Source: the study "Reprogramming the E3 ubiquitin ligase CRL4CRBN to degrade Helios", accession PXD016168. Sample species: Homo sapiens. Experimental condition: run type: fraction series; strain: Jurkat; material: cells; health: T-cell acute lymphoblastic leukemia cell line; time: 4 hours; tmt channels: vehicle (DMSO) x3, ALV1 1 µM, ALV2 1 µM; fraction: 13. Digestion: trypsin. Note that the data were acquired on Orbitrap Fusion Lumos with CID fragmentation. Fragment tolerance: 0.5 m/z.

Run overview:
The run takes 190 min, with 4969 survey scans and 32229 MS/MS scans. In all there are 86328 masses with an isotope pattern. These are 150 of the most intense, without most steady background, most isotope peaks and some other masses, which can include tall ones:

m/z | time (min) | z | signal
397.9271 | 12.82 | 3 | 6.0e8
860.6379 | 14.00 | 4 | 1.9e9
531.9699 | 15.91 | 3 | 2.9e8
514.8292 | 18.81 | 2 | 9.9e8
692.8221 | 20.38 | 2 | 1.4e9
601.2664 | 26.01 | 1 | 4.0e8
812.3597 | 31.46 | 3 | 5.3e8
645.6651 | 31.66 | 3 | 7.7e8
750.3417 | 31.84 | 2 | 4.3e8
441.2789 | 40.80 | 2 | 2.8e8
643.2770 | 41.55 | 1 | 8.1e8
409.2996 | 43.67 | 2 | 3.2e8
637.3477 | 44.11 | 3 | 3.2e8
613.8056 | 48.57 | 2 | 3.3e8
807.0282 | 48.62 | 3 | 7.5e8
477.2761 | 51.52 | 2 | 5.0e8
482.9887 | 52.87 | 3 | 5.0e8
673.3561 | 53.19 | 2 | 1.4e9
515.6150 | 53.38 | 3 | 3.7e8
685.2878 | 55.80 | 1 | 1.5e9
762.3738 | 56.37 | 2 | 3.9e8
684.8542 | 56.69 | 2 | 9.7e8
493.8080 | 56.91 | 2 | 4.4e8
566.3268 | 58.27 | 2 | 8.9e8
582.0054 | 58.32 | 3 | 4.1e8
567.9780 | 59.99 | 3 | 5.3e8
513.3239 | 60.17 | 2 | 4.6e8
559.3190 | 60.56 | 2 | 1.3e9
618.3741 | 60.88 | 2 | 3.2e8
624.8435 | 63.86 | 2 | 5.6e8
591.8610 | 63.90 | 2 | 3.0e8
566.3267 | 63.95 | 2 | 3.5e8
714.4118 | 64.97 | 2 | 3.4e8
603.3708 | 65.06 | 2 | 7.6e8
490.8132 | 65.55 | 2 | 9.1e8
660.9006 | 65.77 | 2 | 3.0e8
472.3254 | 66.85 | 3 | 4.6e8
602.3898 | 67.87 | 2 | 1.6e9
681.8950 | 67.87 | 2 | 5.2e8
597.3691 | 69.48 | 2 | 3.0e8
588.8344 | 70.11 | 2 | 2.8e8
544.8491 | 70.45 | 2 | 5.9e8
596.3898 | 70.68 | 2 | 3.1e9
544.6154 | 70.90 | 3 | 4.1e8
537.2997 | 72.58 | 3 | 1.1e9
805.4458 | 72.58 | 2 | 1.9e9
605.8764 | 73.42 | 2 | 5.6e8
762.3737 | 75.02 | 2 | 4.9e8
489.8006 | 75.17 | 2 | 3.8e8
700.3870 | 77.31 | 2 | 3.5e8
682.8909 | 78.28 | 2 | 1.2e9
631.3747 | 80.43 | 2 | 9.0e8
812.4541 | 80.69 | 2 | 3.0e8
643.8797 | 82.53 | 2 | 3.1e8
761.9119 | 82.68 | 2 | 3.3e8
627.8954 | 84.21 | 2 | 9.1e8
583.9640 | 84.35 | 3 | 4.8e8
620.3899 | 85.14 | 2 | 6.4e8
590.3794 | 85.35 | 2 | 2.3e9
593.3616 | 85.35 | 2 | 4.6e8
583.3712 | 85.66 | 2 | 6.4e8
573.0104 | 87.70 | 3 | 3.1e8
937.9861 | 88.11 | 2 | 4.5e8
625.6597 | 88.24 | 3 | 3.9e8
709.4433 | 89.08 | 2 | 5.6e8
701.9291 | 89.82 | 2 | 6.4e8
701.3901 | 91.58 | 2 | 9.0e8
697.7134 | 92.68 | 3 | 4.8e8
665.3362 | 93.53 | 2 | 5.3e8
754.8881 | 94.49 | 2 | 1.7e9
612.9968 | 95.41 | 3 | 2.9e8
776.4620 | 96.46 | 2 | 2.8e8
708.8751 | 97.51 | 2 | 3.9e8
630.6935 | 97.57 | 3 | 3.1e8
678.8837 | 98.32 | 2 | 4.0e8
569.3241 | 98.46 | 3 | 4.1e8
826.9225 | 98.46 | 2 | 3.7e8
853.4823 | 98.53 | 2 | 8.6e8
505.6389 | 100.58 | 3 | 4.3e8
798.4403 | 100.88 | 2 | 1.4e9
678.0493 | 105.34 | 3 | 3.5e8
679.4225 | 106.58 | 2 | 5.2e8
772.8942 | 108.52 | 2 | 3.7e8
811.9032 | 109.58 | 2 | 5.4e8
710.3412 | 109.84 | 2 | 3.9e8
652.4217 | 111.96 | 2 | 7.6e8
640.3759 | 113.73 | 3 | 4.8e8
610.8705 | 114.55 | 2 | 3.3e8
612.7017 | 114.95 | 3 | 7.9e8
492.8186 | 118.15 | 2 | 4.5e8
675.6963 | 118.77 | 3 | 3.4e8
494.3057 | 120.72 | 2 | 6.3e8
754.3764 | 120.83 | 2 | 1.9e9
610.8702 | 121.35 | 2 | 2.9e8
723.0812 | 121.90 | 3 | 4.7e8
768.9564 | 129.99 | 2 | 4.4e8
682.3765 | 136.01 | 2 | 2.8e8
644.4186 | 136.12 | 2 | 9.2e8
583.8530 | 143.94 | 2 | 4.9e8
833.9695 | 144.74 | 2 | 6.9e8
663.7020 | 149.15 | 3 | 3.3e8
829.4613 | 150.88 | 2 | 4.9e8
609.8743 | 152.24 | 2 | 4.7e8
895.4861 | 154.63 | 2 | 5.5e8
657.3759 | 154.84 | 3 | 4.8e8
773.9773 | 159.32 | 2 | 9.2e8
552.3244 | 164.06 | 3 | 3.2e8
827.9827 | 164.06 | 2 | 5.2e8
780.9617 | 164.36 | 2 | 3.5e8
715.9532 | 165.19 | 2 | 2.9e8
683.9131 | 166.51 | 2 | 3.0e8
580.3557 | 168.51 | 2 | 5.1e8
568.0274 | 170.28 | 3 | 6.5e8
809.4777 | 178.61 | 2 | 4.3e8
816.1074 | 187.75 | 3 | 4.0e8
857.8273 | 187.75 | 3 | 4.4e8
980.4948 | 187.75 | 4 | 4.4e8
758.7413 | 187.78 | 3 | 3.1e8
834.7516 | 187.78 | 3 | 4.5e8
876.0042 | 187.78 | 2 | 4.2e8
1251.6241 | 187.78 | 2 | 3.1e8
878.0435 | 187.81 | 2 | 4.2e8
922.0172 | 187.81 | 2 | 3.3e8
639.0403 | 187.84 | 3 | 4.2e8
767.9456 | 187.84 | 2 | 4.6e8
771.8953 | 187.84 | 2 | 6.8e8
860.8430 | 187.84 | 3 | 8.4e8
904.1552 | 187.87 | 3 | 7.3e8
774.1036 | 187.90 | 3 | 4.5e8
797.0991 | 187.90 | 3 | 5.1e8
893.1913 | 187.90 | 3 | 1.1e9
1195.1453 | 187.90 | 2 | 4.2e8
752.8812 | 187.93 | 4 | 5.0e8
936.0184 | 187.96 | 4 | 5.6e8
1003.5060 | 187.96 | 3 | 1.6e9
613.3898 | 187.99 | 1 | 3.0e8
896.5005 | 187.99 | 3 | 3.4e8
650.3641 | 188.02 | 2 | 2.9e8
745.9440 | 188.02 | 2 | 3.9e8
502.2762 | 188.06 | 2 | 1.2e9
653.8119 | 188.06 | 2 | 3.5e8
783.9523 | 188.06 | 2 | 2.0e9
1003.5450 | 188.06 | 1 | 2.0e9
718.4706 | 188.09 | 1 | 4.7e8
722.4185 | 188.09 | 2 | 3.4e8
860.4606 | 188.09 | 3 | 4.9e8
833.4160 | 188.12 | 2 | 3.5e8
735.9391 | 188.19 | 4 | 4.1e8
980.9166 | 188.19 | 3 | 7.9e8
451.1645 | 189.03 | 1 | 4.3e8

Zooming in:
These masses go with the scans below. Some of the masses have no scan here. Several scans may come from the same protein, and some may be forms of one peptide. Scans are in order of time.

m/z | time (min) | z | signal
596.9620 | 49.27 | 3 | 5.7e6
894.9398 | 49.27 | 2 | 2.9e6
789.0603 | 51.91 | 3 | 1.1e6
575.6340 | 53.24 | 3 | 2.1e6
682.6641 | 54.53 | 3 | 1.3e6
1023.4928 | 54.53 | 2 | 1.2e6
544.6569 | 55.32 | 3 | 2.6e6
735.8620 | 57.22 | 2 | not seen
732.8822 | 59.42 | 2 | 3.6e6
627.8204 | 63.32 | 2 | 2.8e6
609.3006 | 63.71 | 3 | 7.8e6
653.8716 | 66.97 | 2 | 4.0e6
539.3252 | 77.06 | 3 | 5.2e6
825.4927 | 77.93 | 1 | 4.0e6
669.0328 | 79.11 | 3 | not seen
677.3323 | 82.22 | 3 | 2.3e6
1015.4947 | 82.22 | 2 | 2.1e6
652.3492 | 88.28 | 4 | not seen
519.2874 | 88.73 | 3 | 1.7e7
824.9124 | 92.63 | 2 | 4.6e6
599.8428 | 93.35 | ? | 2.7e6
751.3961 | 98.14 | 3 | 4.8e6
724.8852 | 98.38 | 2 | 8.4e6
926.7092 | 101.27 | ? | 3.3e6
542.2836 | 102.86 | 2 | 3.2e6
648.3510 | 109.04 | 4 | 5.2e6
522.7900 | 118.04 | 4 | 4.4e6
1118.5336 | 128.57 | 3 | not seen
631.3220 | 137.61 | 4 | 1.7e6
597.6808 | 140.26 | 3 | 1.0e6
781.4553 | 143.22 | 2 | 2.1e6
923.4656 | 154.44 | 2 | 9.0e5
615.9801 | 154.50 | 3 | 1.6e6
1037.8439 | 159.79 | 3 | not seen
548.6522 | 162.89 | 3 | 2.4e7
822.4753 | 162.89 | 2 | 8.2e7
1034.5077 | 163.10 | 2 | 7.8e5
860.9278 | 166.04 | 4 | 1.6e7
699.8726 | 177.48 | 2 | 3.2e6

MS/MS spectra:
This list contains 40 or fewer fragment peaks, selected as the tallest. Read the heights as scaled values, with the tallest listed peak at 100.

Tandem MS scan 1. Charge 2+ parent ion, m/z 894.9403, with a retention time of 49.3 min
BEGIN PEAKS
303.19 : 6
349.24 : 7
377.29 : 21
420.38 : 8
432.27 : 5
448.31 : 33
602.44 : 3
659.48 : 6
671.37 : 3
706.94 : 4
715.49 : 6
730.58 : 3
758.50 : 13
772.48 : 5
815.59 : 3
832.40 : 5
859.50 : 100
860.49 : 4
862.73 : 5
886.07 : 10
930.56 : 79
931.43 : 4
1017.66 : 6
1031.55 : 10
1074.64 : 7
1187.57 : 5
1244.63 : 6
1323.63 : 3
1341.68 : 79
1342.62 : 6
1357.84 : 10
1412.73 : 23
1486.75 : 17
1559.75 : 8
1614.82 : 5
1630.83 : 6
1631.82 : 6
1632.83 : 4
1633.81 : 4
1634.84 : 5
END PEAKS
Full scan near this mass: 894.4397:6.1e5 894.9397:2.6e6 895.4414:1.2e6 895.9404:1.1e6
Peptide: (tmt)-FAPGGVGDSGPGEEQR 0.99
From: Sestrin-2 (SESN2, P58004)
Ions assigned: 303.19 y(2), 349.24 a(1), 377.29 b(1), 420.38 a(2), 432.27 y(3), 448.31 b(2), 602.44 b(4), 659.48 b(5), 671.37 y(14)²⁺, 706.94 y(15)²⁺, 715.49 y(6), 730.58 a(6), 758.50 b(6), 772.48 y(7), 815.59 b(7), 859.50 y(8), 860.49 y(8) 13C, 886.07 precursor-H2O²⁺, 930.56 b(8), 931.43 b(8) 13C, 1017.66 b(9), 1031.55 y(10), 1074.64 b(10), 1187.57 y(12), 1244.63 y(13), 1323.63 y(14)-H2O, 1341.68 y(14), 1342.62 y(14) 13C, 1357.84 b(13), 1412.73 y(15), 1486.75 b(14), 1614.82 b(15)

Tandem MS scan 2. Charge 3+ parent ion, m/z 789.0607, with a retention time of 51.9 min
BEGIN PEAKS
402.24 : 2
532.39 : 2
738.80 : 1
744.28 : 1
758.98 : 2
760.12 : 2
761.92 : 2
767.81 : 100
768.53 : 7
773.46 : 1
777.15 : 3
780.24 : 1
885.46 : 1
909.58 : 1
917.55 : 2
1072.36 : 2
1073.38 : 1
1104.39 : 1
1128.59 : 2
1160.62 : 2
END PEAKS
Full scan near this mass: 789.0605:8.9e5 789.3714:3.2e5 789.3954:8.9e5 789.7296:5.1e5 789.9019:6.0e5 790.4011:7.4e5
Peptide: (tmt)-GNM(ox)PQR(me2)GGGGGGSGGIGYPYPR 0.30 or anything else 0.70
From: Heterogeneous nuclear ribonucleoprotein U (HNRNPU, Q00839), if the peptide is right
Ions assigned: no ion series assigned

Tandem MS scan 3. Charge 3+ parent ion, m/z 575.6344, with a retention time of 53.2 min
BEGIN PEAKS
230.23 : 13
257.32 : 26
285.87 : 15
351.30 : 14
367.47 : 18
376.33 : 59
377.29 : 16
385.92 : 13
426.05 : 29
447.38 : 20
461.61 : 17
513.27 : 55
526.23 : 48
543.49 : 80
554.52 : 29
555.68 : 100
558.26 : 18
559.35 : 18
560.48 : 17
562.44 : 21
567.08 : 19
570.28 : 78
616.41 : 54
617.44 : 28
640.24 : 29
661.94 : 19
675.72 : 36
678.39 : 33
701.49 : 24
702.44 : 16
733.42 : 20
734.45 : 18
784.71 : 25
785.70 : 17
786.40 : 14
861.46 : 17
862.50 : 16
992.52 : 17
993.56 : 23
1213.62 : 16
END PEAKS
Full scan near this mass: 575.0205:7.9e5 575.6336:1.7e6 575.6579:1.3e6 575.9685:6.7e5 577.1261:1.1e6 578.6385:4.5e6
Peptide: (tmt)-AATVEC(cam)MYGHK(tmt) 0.99
From: F-box only protein 31 (FBXO31, Q5XUX0)
Ions assigned: 257.32 y(2)²⁺, 285.87 y(3)²⁺, 351.30 b(5)²⁺, 367.47 y(4)²⁺, 376.33 y(1), 377.29 y(1) 13C, 513.27 y(2), 570.28 y(3), 675.72 b(10)²⁺, 701.49 b(5), 733.42 y(4), 861.46 b(6), 992.52 b(7)

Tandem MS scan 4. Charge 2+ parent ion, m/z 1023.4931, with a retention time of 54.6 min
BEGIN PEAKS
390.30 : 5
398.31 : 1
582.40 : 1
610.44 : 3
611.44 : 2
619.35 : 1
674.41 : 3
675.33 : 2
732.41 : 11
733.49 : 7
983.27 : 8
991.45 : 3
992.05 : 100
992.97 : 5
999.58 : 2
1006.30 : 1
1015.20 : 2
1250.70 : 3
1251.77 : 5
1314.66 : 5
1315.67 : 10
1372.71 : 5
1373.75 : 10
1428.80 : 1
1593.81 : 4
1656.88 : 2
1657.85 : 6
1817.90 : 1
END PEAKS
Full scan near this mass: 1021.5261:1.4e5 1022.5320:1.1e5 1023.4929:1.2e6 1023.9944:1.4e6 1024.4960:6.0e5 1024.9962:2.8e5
Peptide: (tmt)-PAM(ox)EPGNGSLDLGGDSAGR 0.90
From: Heterogeneous nuclear ribonucleoprotein U (HNRNPU, Q00839)
Ions assigned: 390.30 y(4), 398.31 b(2), 619.35 y(7), 674.41 b(4), 675.33 b(4) 13C, 732.41 y(8), 999.58 b(8), 1314.66 b(11), 1372.71 y(15), 1656.88 b(15)

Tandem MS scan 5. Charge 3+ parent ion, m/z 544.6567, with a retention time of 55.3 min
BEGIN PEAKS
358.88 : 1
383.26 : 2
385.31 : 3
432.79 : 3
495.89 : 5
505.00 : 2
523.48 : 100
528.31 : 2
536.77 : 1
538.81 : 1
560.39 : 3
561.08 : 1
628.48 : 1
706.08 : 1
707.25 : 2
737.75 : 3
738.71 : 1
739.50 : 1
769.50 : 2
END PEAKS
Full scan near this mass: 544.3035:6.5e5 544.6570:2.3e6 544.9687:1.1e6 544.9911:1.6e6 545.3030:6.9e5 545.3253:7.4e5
Peptide: (tmt)-M(ox)LPLSERPSK(tmt) 0.90
From: Interferon regulatory factor 2 (IRF2, P14316)
Ions assigned: 385.31 b(5)-H2O²⁺, 523.48 y(7)²⁺, 560.39 y(3), 769.50 b(5)-H2O

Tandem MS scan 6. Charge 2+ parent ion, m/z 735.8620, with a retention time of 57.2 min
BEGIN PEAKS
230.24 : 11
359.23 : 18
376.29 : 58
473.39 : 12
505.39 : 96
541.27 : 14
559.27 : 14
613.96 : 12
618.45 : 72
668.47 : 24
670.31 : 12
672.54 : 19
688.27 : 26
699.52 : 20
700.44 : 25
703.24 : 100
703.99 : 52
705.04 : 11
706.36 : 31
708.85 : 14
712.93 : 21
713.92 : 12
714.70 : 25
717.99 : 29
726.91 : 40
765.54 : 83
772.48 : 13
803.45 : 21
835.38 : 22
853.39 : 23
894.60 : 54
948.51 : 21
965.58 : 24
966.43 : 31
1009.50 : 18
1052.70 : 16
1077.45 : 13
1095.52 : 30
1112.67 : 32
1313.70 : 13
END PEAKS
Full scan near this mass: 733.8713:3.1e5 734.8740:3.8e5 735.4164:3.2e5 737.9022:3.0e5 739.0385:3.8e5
Peptide: EDSSSAEFLEK(tmt) 0.99
From: Sorting nexin-1 (SNX1, Q13596)
Ions assigned: 359.23 y(1)-NH3, 376.29 y(1), 505.39 y(2), 559.27 b(6)-H2O, 613.96 y(9)²⁺, 618.45 y(3), 688.27 b(7)-H2O, 706.36 b(7), 726.91 precursor-H2O²⁺, 765.54 y(4), 835.38 b(8)-H2O, 853.39 b(8), 894.60 y(5), 948.51 b(9)-H2O, 965.58 y(6), 966.43 b(9), 1052.70 y(7), 1077.45 b(10)-H2O, 1095.52 b(10)

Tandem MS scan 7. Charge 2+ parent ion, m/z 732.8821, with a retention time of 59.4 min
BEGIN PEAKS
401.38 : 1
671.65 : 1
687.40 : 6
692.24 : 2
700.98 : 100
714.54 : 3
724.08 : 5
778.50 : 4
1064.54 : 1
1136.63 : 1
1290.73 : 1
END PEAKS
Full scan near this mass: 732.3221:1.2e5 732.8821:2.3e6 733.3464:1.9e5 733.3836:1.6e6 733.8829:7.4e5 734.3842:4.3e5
Peptide: (tmt)-VNEDTM(ox)ELIR 0.80 or (tmt)-VNEDTM(ox)ELLR 0.10
From: Long-chain fatty acid transport protein 4 (SLC27A4, Q6P1M0) (or a close relative)
Ions assigned (best match): 401.38 y(3), 687.40 b(4), 724.08 precursor-H2O²⁺, 778.50 y(6), 1064.54 b(7), 1136.63 y(9), 1290.73 b(9)

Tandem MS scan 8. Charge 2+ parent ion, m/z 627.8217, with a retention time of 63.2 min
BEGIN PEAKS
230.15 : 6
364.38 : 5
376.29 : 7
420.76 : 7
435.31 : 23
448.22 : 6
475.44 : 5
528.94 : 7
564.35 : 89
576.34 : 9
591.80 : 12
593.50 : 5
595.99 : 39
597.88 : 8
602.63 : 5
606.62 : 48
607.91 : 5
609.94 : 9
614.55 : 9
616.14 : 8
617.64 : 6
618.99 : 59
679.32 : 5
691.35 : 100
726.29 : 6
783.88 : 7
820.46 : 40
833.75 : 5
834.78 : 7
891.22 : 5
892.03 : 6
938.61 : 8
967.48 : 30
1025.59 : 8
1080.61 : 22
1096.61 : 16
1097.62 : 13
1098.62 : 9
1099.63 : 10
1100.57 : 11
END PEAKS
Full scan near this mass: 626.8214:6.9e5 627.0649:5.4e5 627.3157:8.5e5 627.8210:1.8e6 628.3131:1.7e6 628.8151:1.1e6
Peptide: (tmt)-SMQDEFIR 0.99
From: Exocyst complex component 1 (EXOC1, Q9NV70)
Ions assigned: 435.31 y(3), 448.22 b(2), 564.35 y(4), 576.34 b(3), 618.99 precursor-H2O²⁺, 679.32 y(5), 691.35 b(4), 820.46 b(5), 938.61 y(7), 967.48 b(6), 1080.61 b(7)

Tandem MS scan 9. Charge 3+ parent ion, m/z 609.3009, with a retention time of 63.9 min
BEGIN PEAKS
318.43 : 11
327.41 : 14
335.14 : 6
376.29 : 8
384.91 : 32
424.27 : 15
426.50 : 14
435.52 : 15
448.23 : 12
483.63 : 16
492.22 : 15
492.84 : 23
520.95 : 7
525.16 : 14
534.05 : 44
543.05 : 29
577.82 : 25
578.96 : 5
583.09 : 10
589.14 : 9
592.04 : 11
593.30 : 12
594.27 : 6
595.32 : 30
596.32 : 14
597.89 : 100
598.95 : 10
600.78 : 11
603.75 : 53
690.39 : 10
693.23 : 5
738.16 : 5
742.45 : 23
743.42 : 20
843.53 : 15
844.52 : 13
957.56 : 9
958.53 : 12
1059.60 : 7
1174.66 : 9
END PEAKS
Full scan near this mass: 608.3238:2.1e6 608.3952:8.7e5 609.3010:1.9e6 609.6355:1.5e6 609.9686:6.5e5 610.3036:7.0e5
Peptide: (tmt)-GHTQDTNTFFLC(cam)R 0.99
From: FAD synthase (FLAD1, Q8NFF5)
Ions assigned: 327.41 b(4)²⁺, 335.14 y(2), 384.91 b(5)²⁺, 424.27 b(2), 435.52 b(6)²⁺, 448.23 y(3), 492.22 b(7)²⁺, 520.95 y(8)-H2O²⁺, 534.05 b(8)-H2O²⁺, 543.05 b(8)²⁺, 595.32 y(4), 596.32 y(4) 13C, 742.45 y(5), 843.53 y(6), 957.56 y(7)

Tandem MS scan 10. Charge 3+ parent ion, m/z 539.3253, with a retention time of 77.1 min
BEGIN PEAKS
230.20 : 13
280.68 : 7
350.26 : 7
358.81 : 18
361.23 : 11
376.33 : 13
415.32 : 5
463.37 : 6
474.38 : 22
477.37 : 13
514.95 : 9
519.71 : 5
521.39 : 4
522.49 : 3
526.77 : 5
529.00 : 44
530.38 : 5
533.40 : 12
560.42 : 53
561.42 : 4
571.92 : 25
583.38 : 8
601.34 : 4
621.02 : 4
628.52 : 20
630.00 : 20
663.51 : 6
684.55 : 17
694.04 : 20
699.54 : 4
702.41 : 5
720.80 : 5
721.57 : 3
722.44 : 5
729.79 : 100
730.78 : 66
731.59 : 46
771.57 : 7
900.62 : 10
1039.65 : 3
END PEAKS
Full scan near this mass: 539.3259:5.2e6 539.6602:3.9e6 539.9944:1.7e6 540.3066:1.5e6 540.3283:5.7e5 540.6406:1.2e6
Peptide: (tmt)-MLPLSERPSK(tmt) 0.99
From: Interferon regulatory factor 2 (IRF2, P14316)
Ions assigned: 280.68 y(3)²⁺, 358.81 y(4)²⁺, 361.23 b(1), 376.33 y(1), 463.37 y(2), 474.38 b(2), 529.00 b(7)²⁺, 533.40 precursor-H2O³⁺, 560.42 y(3), 561.42 y(3) 13C, 571.92 y(8)²⁺, 621.02 b(9)²⁺, 628.52 y(9)²⁺, 684.55 b(4), 699.54 y(4)-NH3, 771.57 b(5), 900.62 b(6), 1039.65 b(7)-NH3

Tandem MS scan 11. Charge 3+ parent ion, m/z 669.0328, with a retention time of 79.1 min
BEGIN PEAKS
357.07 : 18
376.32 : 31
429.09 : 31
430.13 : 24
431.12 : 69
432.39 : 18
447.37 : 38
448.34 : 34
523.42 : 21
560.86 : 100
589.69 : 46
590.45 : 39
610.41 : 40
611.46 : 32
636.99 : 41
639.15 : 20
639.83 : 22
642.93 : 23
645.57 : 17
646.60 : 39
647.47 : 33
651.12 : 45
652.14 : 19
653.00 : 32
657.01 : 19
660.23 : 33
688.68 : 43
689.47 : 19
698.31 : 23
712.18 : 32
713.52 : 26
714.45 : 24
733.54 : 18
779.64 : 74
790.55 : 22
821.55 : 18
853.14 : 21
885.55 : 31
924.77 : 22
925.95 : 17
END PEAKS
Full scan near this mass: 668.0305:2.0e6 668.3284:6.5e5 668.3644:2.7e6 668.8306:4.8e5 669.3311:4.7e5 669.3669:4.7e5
Peptide: (tmt)-AFPPGADGAELAPRPGPR 0.90
From: Coiled-coil domain-containing protein 117 (CCDC117, Q8IWD4)
Ions assigned: 432.39 y(8)²⁺, 523.42 y(10)-H2O²⁺, 560.86 y(11)²⁺, 712.18 b(13)²⁺, 779.64 y(16)²⁺, 790.55 b(14)²⁺, 853.14 y(17)²⁺, 885.55 b(7)

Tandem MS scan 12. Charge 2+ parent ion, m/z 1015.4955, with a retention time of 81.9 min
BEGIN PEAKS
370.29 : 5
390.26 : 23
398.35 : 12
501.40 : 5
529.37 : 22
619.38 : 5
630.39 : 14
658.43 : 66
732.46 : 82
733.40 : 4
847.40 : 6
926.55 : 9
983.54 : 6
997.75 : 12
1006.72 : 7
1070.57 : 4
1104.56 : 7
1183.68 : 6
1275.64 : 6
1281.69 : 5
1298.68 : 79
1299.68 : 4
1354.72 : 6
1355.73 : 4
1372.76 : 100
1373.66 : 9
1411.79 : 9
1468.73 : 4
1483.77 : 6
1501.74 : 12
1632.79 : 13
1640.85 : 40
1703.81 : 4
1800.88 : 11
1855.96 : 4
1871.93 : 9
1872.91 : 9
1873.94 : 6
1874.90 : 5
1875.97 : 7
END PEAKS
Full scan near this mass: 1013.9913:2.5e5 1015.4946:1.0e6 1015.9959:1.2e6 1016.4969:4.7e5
Compared with scan 4, the neutral mass is about 16.00 Da lighter. The peaks in common include scan 4's b(2), y(4), y(7), y(8) and y(15). Moved by the same mass: that scan's b(4) to 658.43, b(8) to 983.54, b(11) to 1298.68, b(15) to 1640.85.
Peptide: (tmt)-PAMEPGNGSLDLGGDSAGR 0.99
From: Heterogeneous nuclear ribonucleoprotein U (HNRNPU, Q00839)
Ions assigned: 370.29 a(2), 390.26 y(4), 398.35 b(2), 501.40 a(3), 529.37 b(3), 619.38 y(7), 630.39 a(4), 658.43 b(4), 732.46 y(8), 733.40 y(8) 13C, 847.40 y(9), 926.55 b(7), 983.54 b(8), 1006.72 precursor-H2O²⁺, 1070.57 b(9), 1104.56 y(12), 1183.68 b(10), 1275.64 y(14), 1281.69 b(11)-NH3, 1298.68 b(11), 1299.68 b(11) 13C, 1354.72 y(15)-H2O, 1372.76 y(15), 1373.66 y(15) 13C, 1411.79 b(12), 1468.73 b(13), 1483.77 y(16)-H2O, 1501.74 y(16), 1632.79 y(17), 1640.85 b(15), 1703.81 y(18), 1855.96 b(18)

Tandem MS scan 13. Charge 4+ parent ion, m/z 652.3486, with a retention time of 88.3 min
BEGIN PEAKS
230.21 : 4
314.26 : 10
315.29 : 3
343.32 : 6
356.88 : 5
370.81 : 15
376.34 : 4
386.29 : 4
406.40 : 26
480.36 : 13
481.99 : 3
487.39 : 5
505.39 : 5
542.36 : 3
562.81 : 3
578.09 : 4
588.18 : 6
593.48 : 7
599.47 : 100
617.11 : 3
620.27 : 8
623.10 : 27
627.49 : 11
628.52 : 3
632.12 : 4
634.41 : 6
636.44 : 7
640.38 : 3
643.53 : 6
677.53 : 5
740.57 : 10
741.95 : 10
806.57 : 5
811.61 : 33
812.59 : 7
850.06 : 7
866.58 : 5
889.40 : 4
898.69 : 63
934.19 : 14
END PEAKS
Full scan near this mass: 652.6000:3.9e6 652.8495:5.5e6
Peptide: (tmt)-LHFLAPSEEDEM(ox)NDK(tmt)K(tmt) 0.99
From: Prolyl 3-hydroxylase OGFOD1 (OGFOD1, Q8N543)
Ions assigned: 314.26 b(3)²⁺, 343.32 b(1), 370.81 b(4)²⁺, 376.34 y(1), 406.40 b(5)²⁺, 480.36 b(2), 481.99 y(4)²⁺, 562.81 b(8)²⁺, 599.47 a(3), 623.10 y(12)³⁺, 627.49 b(3), 628.52 b(3) 13C, 677.53 y(7)²⁺, 740.57 b(4), 741.95 y(8)²⁺, 806.57 y(9)²⁺, 811.61 b(5), 812.59 b(5) 13C, 850.06 y(10)²⁺, 898.69 y(11)²⁺, 934.19 y(12)²⁺

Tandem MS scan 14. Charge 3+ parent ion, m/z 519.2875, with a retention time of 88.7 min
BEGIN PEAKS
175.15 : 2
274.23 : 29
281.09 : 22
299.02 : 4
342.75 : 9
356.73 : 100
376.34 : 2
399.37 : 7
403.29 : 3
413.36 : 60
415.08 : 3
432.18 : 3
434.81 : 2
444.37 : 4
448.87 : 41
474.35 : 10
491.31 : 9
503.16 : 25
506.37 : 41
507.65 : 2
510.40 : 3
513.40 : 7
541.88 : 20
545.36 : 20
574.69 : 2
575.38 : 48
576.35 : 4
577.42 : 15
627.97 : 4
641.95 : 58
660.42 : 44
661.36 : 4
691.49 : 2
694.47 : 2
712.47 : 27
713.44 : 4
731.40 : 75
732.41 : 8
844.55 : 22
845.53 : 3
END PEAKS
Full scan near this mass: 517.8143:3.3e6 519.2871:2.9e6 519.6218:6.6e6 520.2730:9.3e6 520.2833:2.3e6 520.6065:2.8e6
Peptide: (tmt)-TLMHLADAAEVR 0.99
From: Protein lin-54 homolog (LIN54, Q6MZP7)
Ions assigned: 175.15 y(1), 274.23 y(2), 356.73 b(4)²⁺, 403.29 y(3), 413.36 b(5)²⁺, 444.37 b(2), 448.87 b(6)²⁺, 474.35 y(4), 491.31 y(9)²⁺, 506.37 b(7)²⁺, 513.40 precursor-H2O³⁺, 541.88 b(8)²⁺, 545.36 y(5), 575.38 b(3), 576.35 b(3) 13C, 577.42 b(9)²⁺, 641.95 b(10)²⁺, 660.42 y(6), 661.36 y(6) 13C, 691.49 b(11)²⁺, 694.47 b(4)-H2O, 712.47 b(4), 731.40 y(7), 732.41 y(7) 13C, 844.55 y(8), 845.53 y(8) 13C

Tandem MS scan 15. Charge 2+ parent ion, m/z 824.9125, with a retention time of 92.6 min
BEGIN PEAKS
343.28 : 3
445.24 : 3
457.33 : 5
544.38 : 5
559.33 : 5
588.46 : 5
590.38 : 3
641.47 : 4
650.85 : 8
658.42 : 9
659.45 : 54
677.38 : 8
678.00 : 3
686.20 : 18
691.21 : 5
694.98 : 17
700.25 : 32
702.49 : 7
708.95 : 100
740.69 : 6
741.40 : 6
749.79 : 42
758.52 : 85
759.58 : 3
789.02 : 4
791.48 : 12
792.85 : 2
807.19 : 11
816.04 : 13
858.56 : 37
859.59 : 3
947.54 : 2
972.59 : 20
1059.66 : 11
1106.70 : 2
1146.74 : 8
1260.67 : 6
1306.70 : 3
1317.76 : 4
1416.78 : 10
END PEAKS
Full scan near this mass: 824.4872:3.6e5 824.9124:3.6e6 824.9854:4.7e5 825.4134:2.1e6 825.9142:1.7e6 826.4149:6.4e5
Peptide: (tmt)-INMNGVNSSNGVVD 0.99
From: Ubiquitin-conjugating enzyme E2 variant 1 (UBE2V1, Q13404)
Ions assigned: 343.28 b(1), 457.33 b(2), 588.46 b(3), 590.38 y(6), 677.38 y(7), 702.49 b(4), 741.40 b(5)-H2O, 791.48 y(8), 816.04 precursor-H2O²⁺, 858.56 b(6), 859.59 b(6) 13C, 947.54 y(10), 972.59 b(7), 1059.66 b(8), 1146.74 b(9), 1260.67 b(10), 1306.70 y(13), 1317.76 b(11), 1416.78 b(12)

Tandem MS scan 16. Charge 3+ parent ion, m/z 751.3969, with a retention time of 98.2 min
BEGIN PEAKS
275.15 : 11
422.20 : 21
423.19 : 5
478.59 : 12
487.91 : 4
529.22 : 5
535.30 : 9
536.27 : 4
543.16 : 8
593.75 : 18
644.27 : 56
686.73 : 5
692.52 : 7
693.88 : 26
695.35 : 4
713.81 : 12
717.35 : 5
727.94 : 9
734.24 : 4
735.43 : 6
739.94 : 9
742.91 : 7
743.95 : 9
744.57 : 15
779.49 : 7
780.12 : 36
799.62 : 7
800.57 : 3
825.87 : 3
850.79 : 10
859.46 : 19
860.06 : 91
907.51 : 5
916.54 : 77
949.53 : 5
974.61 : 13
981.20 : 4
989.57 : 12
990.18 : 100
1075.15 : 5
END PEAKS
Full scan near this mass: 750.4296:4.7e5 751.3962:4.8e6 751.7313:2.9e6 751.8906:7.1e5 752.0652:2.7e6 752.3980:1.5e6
Peptide: NC(cam)FLC(cam)ATVTTERPVQVK(tmt) 0.99
From: Exocyst complex component 1 (EXOC1, Q9NV70)
Ions assigned: 275.15 b(2), 422.20 b(3), 423.19 b(3) 13C, 478.59 y(6)²⁺, 535.30 b(4), 536.27 b(4) 13C, 543.16 y(7)²⁺, 593.75 y(8)²⁺, 644.27 y(9)²⁺, 693.88 y(10)²⁺, 695.35 b(5), 713.81 y(16)³⁺, 743.95 y(11)²⁺, 779.49 y(12)²⁺, 799.62 y(5), 800.57 y(5) 13C, 850.79 y(13)-H2O²⁺, 859.46 y(13)²⁺, 949.53 b(8)-NH3, 989.57 y(15)²⁺

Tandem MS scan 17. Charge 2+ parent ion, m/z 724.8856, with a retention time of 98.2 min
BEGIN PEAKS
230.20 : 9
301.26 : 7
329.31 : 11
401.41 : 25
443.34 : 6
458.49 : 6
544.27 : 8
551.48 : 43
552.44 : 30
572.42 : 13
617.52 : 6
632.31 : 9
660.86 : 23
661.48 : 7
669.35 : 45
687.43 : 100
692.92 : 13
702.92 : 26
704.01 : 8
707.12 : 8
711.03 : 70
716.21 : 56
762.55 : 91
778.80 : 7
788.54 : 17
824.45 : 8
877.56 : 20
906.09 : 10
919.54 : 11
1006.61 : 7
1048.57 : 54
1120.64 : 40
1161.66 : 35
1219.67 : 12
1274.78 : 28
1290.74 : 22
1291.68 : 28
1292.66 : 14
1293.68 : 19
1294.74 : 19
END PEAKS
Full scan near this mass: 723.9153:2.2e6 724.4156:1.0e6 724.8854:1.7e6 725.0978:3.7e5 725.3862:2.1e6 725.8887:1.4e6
Peptide: (tmt)-VNEDTMELIR 0.90 or (tmt)-VNEDTMELLR 0.10
From: Long-chain fatty acid transport protein 4 (SLC27A4, Q6P1M0) (or a close relative)
Ions assigned (best match): 301.26 a(1), 329.31 b(1), 401.41 y(3), 443.34 b(2), 572.42 b(3), 661.48 y(5), 669.35 b(4)-H2O, 687.43 b(4), 716.21 precursor-H2O²⁺, 762.55 y(6), 788.54 b(5), 877.56 y(7), 919.54 b(6), 1006.61 y(8), 1048.57 b(7), 1120.64 y(9), 1161.66 b(8), 1274.78 b(9)

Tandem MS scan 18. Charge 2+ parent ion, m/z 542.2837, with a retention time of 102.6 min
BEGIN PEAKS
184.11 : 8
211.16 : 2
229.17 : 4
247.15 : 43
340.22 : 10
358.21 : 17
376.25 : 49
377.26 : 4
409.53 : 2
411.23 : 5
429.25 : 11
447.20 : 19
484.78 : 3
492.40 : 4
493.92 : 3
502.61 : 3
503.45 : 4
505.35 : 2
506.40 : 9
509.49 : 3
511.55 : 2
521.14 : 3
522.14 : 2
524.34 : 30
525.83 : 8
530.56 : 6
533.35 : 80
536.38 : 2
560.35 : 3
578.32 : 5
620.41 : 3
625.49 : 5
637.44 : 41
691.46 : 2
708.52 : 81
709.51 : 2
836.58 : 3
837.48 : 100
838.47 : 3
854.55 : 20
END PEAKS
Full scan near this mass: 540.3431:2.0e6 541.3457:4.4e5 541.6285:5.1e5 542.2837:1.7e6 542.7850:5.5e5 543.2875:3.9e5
Peptide: (tmt)-YMIAEDL 0.99
From: Titin (TTN, Q8WZ42)
Ions assigned: 229.17 y(2)-H2O, 247.15 y(2), 358.21 y(3)-H2O, 376.25 y(3), 377.26 y(3) 13C, 429.25 y(4)-H2O, 447.20 y(4), 506.40 b(2)-H2O, 524.34 b(2), 533.35 precursor-H2O²⁺, 560.35 y(5), 620.41 b(3)-NH3, 637.44 b(3), 708.52 b(4), 709.51 b(4) 13C, 837.48 b(5), 838.47 b(5) 13C

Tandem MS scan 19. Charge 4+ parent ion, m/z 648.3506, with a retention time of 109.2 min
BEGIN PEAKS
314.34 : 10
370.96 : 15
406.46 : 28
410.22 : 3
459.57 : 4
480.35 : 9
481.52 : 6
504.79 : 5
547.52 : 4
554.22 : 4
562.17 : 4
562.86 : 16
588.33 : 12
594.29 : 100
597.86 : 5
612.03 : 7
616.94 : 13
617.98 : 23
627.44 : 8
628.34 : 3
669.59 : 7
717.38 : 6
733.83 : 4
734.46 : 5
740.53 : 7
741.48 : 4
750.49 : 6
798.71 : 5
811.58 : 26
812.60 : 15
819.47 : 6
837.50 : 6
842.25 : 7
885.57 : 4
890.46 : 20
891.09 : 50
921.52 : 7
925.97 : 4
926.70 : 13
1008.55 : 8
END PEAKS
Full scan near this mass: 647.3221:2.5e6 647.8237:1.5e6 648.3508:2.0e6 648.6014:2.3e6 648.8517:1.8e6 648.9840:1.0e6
Against scan 13, the neutral mass is about 15.99 Da lighter. The peaks in common include scan 13's b(2), b(3)²⁺, b(4), b(4)²⁺, b(5), b(5)²⁺ and b(8)²⁺. Shifted by that mass, divided by the ion's charge: scan 13's y(7)²⁺ to 669.59, y(9)²⁺ to 798.71, y(10)²⁺ to 842.25, y(12)²⁺ to 925.97, y(12)³⁺ to 617.98.
Peptide: (tmt)-LHFLAPSEEDEMNDK(tmt)K(tmt) 0.99
From: Prolyl 3-hydroxylase OGFOD1 (OGFOD1, Q8N543)
Ions assigned: 314.34 b(3)²⁺, 370.96 b(4)²⁺, 406.46 b(5)²⁺, 480.35 b(2), 547.52 y(5)²⁺, 562.86 b(8)²⁺, 594.29 y(11)³⁺, 617.98 y(12)³⁺, 669.59 y(7)²⁺, 740.53 b(4), 741.48 b(4) 13C, 798.71 y(9)²⁺, 811.58 b(5), 812.60 b(5) 13C, 842.25 y(10)²⁺, 890.46 y(11)²⁺ or b(6)-H2O, 925.97 y(12)²⁺

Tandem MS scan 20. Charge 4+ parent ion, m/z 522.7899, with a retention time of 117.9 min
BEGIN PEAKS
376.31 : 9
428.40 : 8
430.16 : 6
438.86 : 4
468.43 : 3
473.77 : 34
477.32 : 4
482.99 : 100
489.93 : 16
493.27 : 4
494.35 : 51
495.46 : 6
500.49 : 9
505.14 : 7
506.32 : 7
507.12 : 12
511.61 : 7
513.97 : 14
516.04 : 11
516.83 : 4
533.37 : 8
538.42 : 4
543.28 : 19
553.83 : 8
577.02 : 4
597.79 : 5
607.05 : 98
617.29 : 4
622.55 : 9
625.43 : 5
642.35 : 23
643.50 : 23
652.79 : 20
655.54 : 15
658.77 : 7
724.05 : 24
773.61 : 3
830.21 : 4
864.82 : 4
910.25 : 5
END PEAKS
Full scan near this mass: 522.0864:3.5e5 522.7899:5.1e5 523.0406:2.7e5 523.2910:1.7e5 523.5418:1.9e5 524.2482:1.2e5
Peptide: (tmt)-EVLAGRPLFPHVLC(cam)HN 0.99
From: Heterogeneous nuclear ribonucleoprotein U (HNRNPU, Q00839)
Ions assigned: 428.40 b(6)²⁺, 430.16 y(3), 438.86 y(7)²⁺, 482.99 y(12)³⁺ or b(11)³⁺, 516.04 b(12)³⁺, 533.37 b(8)²⁺, 543.28 y(4), 553.83 b(13)³⁺, 607.05 b(9)²⁺, 617.29 y(10)²⁺, 642.35 y(5) or b(4), 652.79 b(15)³⁺, 655.54 b(10)²⁺, 724.05 y(12)²⁺ or b(11)²⁺, 773.61 b(12)²⁺, 830.21 b(13)²⁺, 910.25 b(14)²⁺

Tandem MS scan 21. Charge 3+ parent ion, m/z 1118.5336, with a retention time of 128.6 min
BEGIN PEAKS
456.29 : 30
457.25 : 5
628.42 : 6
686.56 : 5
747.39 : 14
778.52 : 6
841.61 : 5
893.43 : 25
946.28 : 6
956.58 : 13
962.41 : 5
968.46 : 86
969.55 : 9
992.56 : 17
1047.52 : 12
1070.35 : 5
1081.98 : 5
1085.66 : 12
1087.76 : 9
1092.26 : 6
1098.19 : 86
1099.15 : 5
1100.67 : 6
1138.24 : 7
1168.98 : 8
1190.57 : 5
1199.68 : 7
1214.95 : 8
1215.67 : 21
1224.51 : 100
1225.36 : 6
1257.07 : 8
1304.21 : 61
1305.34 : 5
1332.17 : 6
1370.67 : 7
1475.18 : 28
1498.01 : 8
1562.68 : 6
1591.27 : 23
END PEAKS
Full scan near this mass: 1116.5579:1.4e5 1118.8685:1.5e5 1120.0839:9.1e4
Peptide: none found

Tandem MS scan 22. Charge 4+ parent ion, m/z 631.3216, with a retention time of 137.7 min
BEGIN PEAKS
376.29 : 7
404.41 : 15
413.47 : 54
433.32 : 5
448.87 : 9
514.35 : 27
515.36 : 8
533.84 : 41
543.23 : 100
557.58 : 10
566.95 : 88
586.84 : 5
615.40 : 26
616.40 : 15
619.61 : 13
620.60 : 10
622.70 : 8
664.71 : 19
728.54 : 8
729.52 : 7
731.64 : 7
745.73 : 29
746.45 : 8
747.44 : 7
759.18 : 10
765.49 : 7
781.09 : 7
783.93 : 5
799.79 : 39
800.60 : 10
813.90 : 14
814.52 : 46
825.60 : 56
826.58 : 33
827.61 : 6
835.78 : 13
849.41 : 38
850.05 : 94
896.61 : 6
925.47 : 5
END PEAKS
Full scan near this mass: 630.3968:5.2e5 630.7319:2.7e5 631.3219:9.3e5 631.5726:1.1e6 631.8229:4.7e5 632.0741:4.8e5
Peptide: (tmt)-TFWTC(cam)PHC(cam)GLHAPLTPLER 0.99
From: Probable ATP-dependent RNA helicase DHX34 (DHX34, Q14147)
Ions assigned: 413.47 y(7)²⁺, 448.87 y(8)²⁺, 514.35 y(4), 515.36 y(4) 13C, 543.23 b(11)³⁺, 566.95 b(12)³⁺, 586.84 y(15)³⁺, 615.40 y(5), 728.54 y(6), 731.64 y(18)³⁺, 745.73 b(10)²⁺, 765.49 b(4), 799.79 y(14)²⁺, 813.90 b(11)²⁺, 825.60 y(7), 826.58 y(7) 13C, 849.41 b(12)²⁺, 896.61 y(8), 925.47 b(5)

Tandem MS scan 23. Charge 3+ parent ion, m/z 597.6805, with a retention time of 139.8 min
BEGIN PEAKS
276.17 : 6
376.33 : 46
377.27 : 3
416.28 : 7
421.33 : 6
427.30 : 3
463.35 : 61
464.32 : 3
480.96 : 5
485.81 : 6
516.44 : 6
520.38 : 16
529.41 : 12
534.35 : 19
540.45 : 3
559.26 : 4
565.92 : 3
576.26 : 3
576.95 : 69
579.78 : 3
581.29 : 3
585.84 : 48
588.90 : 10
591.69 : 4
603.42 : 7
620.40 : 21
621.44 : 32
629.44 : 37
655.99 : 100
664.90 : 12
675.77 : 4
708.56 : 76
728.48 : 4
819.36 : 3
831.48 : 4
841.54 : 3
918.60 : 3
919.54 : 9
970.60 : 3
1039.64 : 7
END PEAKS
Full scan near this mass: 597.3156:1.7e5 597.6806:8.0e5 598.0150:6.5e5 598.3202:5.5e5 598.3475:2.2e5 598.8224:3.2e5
Peptide: (tmt)-VAQEAIESLSASK(tmt) 0.99
From: Dual serine/threonine and tyrosine protein kinase (DSTYK, Q6XUX3)
Ions assigned: 376.33 y(1), 377.27 y(1) 13C, 421.33 b(6)²⁺, 463.35 y(2), 464.32 y(2) 13C, 485.81 b(7)²⁺, 516.44 y(3)-H2O, 520.38 b(8)-H2O²⁺, 529.41 b(8)²⁺, 534.35 y(3), 576.95 b(9)-H2O²⁺, 585.84 b(9)²⁺, 603.42 y(4)-H2O, 620.40 b(10)-H2O²⁺, 621.44 y(4), 629.44 b(10)²⁺, 655.99 b(11)-H2O²⁺, 664.90 b(11)²⁺, 708.56 b(12)²⁺, 728.48 b(5), 841.54 b(6), 970.60 b(7), 1039.64 b(8)-H2O

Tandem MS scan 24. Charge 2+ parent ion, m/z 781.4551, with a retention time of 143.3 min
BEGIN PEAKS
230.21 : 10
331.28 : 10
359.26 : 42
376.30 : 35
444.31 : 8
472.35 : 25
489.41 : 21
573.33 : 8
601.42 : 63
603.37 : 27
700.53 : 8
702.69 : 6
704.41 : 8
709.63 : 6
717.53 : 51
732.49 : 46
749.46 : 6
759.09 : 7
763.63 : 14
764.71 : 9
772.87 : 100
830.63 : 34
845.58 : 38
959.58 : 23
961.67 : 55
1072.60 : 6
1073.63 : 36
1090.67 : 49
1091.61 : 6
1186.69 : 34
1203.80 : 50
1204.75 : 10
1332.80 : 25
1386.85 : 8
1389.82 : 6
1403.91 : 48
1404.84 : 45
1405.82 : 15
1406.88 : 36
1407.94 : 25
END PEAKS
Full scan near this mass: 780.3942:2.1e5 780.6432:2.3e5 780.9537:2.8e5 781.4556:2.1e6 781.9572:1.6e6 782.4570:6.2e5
Peptide: (tmt)-EIEMLNNLK(tmt) 0.99
From: Dedicator of cytokinesis protein 2 (DOCK2, Q92608)
Ions assigned: 331.28 a(1), 359.26 b(1), 376.30 y(1), 444.31 a(2), 472.35 b(2), 489.41 y(2), 573.33 a(3), 601.42 b(3), 603.37 y(3), 700.53 y(4)-NH3, 704.41 a(4), 717.53 y(4), 732.49 b(4), 772.87 precursor-H2O²⁺, 830.63 y(5), 845.58 b(5), 959.58 b(6), 961.67 y(6), 1072.60 y(7)-H2O, 1073.63 b(7), 1090.67 y(7), 1091.61 y(7) 13C, 1186.69 b(8), 1203.80 y(8), 1204.75 y(8) 13C

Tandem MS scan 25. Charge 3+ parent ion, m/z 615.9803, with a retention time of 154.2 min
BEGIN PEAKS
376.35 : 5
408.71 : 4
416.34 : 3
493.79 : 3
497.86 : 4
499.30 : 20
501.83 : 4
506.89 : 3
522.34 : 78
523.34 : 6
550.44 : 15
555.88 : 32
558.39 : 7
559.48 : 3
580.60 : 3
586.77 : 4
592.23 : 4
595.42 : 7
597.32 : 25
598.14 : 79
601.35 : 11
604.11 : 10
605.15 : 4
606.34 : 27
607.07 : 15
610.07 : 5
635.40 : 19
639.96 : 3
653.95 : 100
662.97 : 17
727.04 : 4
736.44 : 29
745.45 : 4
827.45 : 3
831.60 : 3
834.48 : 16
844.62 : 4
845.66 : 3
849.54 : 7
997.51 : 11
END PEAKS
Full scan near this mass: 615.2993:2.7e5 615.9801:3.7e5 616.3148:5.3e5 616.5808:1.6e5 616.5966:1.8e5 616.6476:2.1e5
Peptide: (tmt)-MEDASAYLTLPSYR 0.90
From: Dedicator of cytokinesis protein 2 (DOCK2, Q92608)
Ions assigned: 416.34 y(7)-H2O²⁺, 497.86 y(8)-H2O²⁺, 499.30 b(7)²⁺, 506.89 y(8)²⁺, 522.34 y(4), 523.34 y(4) 13C, 555.88 b(8)²⁺, 597.32 b(9)-H2O²⁺, 606.34 b(9)²⁺, 635.40 y(5), 653.95 b(10)-H2O²⁺, 662.97 b(10)²⁺, 736.44 y(6), 745.45 b(5)-H2O, 827.45 b(13)-H2O²⁺, 834.48 b(6), 849.54 y(7), 997.51 b(7)

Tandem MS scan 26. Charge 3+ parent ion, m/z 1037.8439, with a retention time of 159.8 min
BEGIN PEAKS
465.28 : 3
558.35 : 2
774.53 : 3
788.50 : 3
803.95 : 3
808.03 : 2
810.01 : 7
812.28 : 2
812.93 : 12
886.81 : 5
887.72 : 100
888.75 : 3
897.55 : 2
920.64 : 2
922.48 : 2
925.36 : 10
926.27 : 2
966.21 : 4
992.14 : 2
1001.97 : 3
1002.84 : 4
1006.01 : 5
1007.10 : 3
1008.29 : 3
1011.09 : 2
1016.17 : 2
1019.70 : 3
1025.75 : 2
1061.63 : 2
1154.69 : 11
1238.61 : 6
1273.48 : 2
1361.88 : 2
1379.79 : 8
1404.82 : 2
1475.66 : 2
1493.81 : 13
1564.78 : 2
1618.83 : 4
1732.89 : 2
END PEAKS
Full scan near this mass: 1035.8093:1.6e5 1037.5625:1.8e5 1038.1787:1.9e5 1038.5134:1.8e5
Peptide: (tmt)-EAQPELQEPQPAAPGTPGGFSEVM(ox)GSALA 0.90
From: tRNA-dihydrouridine(16/17) synthase [NAD(P)(+)]-like (DUS1L, Q6P1R4)
Ions assigned: 558.35 b(3), 897.55 b(6), 1025.75 b(7), 1154.69 b(8), 1238.61 y(13), 1361.88 b(10)-H2O, 1379.79 b(10), 1493.81 y(16), 1564.78 y(17), 1618.83 b(13), 1732.89 y(19)

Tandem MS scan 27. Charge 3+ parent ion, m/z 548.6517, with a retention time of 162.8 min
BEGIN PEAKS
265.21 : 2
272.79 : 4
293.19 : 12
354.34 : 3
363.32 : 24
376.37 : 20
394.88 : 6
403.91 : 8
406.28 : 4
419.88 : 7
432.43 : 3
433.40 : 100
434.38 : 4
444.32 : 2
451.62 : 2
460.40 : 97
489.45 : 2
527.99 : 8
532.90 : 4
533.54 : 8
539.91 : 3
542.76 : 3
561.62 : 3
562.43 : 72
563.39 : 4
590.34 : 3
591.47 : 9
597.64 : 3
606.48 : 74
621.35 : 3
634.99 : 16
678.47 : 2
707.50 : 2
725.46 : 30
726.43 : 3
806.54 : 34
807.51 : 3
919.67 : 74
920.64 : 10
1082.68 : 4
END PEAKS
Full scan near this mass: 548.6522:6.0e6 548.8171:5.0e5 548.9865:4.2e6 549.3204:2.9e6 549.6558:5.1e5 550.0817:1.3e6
Peptide: (tmt)-TLFSQLYEGK(tmt) 0.99
From: Dedicator of cytokinesis protein 2 (DOCK2, Q92608)
Ions assigned: 363.32 y(4)²⁺, 376.37 y(1), 394.88 b(5)-H2O²⁺, 403.91 b(5)²⁺, 419.88 y(5)²⁺, 433.40 y(2), 434.38 y(2) 13C, 444.32 b(2), 460.40 b(6)²⁺, 532.90 b(7)-H2O²⁺, 562.43 y(3), 591.47 b(3), 606.48 b(8)²⁺, 634.99 b(9)²⁺, 678.47 b(4), 707.50 y(4)-H2O, 725.46 y(4), 726.43 y(4) 13C, 806.54 b(5), 807.51 b(5) 13C, 919.67 b(6), 920.64 b(6) 13C, 1082.68 b(7)

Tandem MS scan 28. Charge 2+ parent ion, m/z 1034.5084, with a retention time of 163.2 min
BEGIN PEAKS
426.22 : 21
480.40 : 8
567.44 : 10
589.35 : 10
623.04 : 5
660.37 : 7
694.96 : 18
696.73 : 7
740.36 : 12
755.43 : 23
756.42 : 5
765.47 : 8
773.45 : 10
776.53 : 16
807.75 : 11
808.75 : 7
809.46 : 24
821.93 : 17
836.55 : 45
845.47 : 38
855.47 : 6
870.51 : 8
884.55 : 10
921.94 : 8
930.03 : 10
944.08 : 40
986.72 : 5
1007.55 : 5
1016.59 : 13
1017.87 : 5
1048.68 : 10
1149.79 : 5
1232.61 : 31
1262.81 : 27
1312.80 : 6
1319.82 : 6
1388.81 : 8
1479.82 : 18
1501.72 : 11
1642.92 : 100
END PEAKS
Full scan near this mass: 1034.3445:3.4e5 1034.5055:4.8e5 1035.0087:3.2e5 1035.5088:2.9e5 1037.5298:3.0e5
Peptide: (tmt)-HISPTAPDTLGC(cam)YPFY 0.99
From: DNA polymerase delta subunit 2 (POLD2, P49005)
Ions assigned: 426.22 y(3), 480.40 b(2), 567.44 b(3), 589.35 y(4), 623.04 b(10)-H2O²⁺, 660.37 b(11)²⁺, 740.36 b(12)²⁺, 765.47 b(5), 821.93 b(13)²⁺, 836.55 b(6), 870.51 b(14)²⁺, 944.08 b(15)²⁺, 1048.68 b(8), 1149.79 b(9), 1232.61 y(10), 1262.81 b(10), 1319.82 b(11), 1479.82 b(12), 1501.72 y(13), 1642.92 b(13)

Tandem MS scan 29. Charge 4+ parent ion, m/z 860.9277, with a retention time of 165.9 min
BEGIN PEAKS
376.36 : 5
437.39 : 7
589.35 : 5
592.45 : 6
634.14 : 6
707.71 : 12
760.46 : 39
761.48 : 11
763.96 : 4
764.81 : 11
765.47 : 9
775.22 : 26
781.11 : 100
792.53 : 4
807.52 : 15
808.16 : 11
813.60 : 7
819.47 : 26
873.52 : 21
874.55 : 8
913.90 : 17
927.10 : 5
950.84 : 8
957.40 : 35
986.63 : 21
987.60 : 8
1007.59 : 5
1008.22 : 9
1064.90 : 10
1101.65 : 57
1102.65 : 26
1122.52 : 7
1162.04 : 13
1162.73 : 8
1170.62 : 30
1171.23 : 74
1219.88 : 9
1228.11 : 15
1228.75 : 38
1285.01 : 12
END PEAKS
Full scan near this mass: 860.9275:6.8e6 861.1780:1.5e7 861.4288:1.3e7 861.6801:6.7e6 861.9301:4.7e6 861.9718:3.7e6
Peptide: (tmt)-DEDGNILDPDNTSVISLFHAHEEATDK(tmt) 0.99
From: Dedicator of cytokinesis protein 2 (DOCK2, Q92608)
Ions assigned: 376.36 y(1), 437.39 b(6)²⁺, 589.35 b(3), 592.45 y(3), 634.14 y(9)²⁺, 707.71 y(10)²⁺, 760.46 b(5), 761.48 b(5) 13C, 763.96 y(11)²⁺, 781.11 y(19)³⁺, 792.53 y(5), 807.52 y(12)²⁺, 819.47 y(20)³⁺, 873.52 b(6), 874.55 b(6) 13C, 913.90 y(14)²⁺, 950.84 b(24)³⁺, 957.40 y(15)²⁺, 986.63 b(7), 987.60 b(7) 13C, 1007.59 y(16)²⁺, 1064.90 y(17)²⁺, 1101.65 b(8), 1102.65 b(8) 13C, 1122.52 y(18)²⁺, 1170.62 y(19)²⁺, 1228.11 y(20)²⁺, 1285.01 y(21)²⁺

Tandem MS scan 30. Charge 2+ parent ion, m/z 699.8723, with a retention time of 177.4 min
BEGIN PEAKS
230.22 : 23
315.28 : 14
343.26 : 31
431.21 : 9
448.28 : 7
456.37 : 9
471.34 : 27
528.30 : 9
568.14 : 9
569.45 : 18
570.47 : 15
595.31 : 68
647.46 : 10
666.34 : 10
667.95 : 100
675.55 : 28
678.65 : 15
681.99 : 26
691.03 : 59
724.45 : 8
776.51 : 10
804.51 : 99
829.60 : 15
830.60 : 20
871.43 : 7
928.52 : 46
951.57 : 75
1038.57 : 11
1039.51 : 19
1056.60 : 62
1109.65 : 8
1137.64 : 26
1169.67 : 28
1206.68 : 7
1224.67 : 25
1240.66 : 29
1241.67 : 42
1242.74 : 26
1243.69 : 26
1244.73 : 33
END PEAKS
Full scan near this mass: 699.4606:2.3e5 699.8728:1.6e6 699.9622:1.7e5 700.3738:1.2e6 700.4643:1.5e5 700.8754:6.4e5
Peptide: (tmt)-LQGFEFWSR 0.99
From: tRNA-dihydrouridine(16/17) synthase [NAD(P)(+)]-like (DUS1L, Q6P1R4)
Ions assigned: 315.28 a(1), 343.26 b(1), 431.21 y(3)-NH3, 448.28 y(3), 471.34 b(2), 528.30 b(3), 595.31 y(4), 647.46 a(4), 675.55 b(4), 691.03 precursor-H2O²⁺, 724.45 y(5), 776.51 a(5), 804.51 b(5), 871.43 y(6), 928.52 y(7), 951.57 b(6), 1038.57 y(8)-H2O, 1039.51 y(8)-NH3, 1056.60 y(8), 1109.65 a(7), 1137.64 b(7), 1206.68 b(8)-H2O, 1224.67 b(8)

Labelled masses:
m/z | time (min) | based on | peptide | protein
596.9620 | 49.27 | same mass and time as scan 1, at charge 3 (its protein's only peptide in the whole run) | (tmt)-FAPGGVGDSGPGEEQR | SESN2 (rests on one peptide)
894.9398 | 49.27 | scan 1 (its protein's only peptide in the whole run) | (tmt)-FAPGGVGDSGPGEEQR | SESN2 (rests on one peptide)
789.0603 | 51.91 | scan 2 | (tmt)-GNM(ox)PQR(me2)GGGGGGSGGIGYPYPR (only a guess) | HNRNPU, if the peptide is right
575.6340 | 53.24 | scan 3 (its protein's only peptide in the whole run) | (tmt)-AATVEC(cam)MYGHK(tmt) | FBXO31 (rests on one peptide)
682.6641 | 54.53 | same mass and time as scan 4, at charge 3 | (tmt)-PAM(ox)EPGNGSLDLGGDSAGR | HNRNPU
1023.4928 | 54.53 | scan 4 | (tmt)-PAM(ox)EPGNGSLDLGGDSAGR | HNRNPU
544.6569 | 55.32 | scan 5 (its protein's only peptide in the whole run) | (tmt)-M(ox)LPLSERPSK(tmt) | IRF2 (rests on one peptide)
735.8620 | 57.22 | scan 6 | EDSSSAEFLEK(tmt) | SNX1
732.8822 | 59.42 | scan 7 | (tmt)-VNEDTM(ox)ELIR (I or L uncertain) | SLC27A4 (or a close relative)
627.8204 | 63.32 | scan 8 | (tmt)-SMQDEFIR | EXOC1
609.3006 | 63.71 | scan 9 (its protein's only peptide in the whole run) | (tmt)-GHTQDTNTFFLC(cam)R | FLAD1 (rests on one peptide)
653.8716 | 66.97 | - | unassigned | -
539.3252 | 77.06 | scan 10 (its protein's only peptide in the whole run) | (tmt)-MLPLSERPSK(tmt) | IRF2 (rests on one peptide)
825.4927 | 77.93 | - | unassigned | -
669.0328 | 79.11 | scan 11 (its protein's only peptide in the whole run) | (tmt)-AFPPGADGAELAPRPGPR | CCDC117 (rests on one peptide)
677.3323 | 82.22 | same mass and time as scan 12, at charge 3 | (tmt)-PAMEPGNGSLDLGGDSAGR | HNRNPU
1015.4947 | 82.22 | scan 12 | (tmt)-PAMEPGNGSLDLGGDSAGR | HNRNPU
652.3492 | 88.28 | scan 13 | (tmt)-LHFLAPSEEDEM(ox)NDK(tmt)K(tmt) | OGFOD1
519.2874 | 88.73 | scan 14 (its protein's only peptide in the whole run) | (tmt)-TLMHLADAAEVR | LIN54 (rests on one peptide)
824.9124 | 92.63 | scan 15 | (tmt)-INMNGVNSSNGVVD | UBE2V1
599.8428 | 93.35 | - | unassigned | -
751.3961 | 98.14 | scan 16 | NC(cam)FLC(cam)ATVTTERPVQVK(tmt) | EXOC1
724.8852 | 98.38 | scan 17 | (tmt)-VNEDTMELIR | SLC27A4 (or a close relative)
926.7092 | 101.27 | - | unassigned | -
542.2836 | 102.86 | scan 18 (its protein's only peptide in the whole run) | (tmt)-YMIAEDL | TTN (rests on one peptide)
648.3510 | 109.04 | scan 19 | (tmt)-LHFLAPSEEDEMNDK(tmt)K(tmt) | OGFOD1
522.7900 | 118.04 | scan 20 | (tmt)-EVLAGRPLFPHVLC(cam)HN | HNRNPU
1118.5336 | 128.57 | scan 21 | unassigned | -
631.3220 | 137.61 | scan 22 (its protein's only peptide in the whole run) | (tmt)-TFWTC(cam)PHC(cam)GLHAPLTPLER | DHX34 (rests on one peptide)
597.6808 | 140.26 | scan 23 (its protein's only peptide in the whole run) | (tmt)-VAQEAIESLSASK(tmt) | DSTYK (rests on one peptide)
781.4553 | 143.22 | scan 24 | (tmt)-EIEMLNNLK(tmt) | DOCK2
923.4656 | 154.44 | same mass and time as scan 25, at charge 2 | (tmt)-MEDASAYLTLPSYR | DOCK2
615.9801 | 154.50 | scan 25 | (tmt)-MEDASAYLTLPSYR | DOCK2
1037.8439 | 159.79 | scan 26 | (tmt)-EAQPELQEPQPAAPGTPGGFSEVM(ox)GSALA | DUS1L
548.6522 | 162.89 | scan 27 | (tmt)-TLFSQLYEGK(tmt) | DOCK2
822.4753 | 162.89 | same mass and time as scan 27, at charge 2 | (tmt)-TLFSQLYEGK(tmt) | DOCK2
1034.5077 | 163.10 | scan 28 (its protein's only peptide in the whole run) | (tmt)-HISPTAPDTLGC(cam)YPFY | POLD2 (rests on one peptide)
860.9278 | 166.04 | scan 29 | (tmt)-DEDGNILDPDNTSVISLFHAHEEATDK(tmt) | DOCK2
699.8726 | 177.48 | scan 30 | (tmt)-LQGFEFWSR | DUS1L

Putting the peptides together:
- Scans 4, 12 and 20: 2 peptides of Heterogeneous nuclear ribonucleoprotein U (HNRNPU, Q00839). These scans cover residues 51-69 and 437-452 of its 825 residues. Scan 2 may belong here too.
- Scans 8 and 16: 2 peptides of Exocyst complex component 1 (EXOC1, Q9NV70). These scans cover residues 35-51 and 849-856 of its 894 residues.
- Scans 24, 25, 27 and 29: 4 peptides of Dedicator of cytokinesis protein 2 (DOCK2, Q92608). These scans cover residues 167-193, 269-277, 559-572 and 752-761 of its 1830 residues.
- Scans 26 and 30: 2 peptides of tRNA-dihydrouridine(16/17) synthase [NAD(P)(+)]-like (DUS1L, Q6P1R4). These scans cover residues 4-12 and 445-473 of its 473 residues.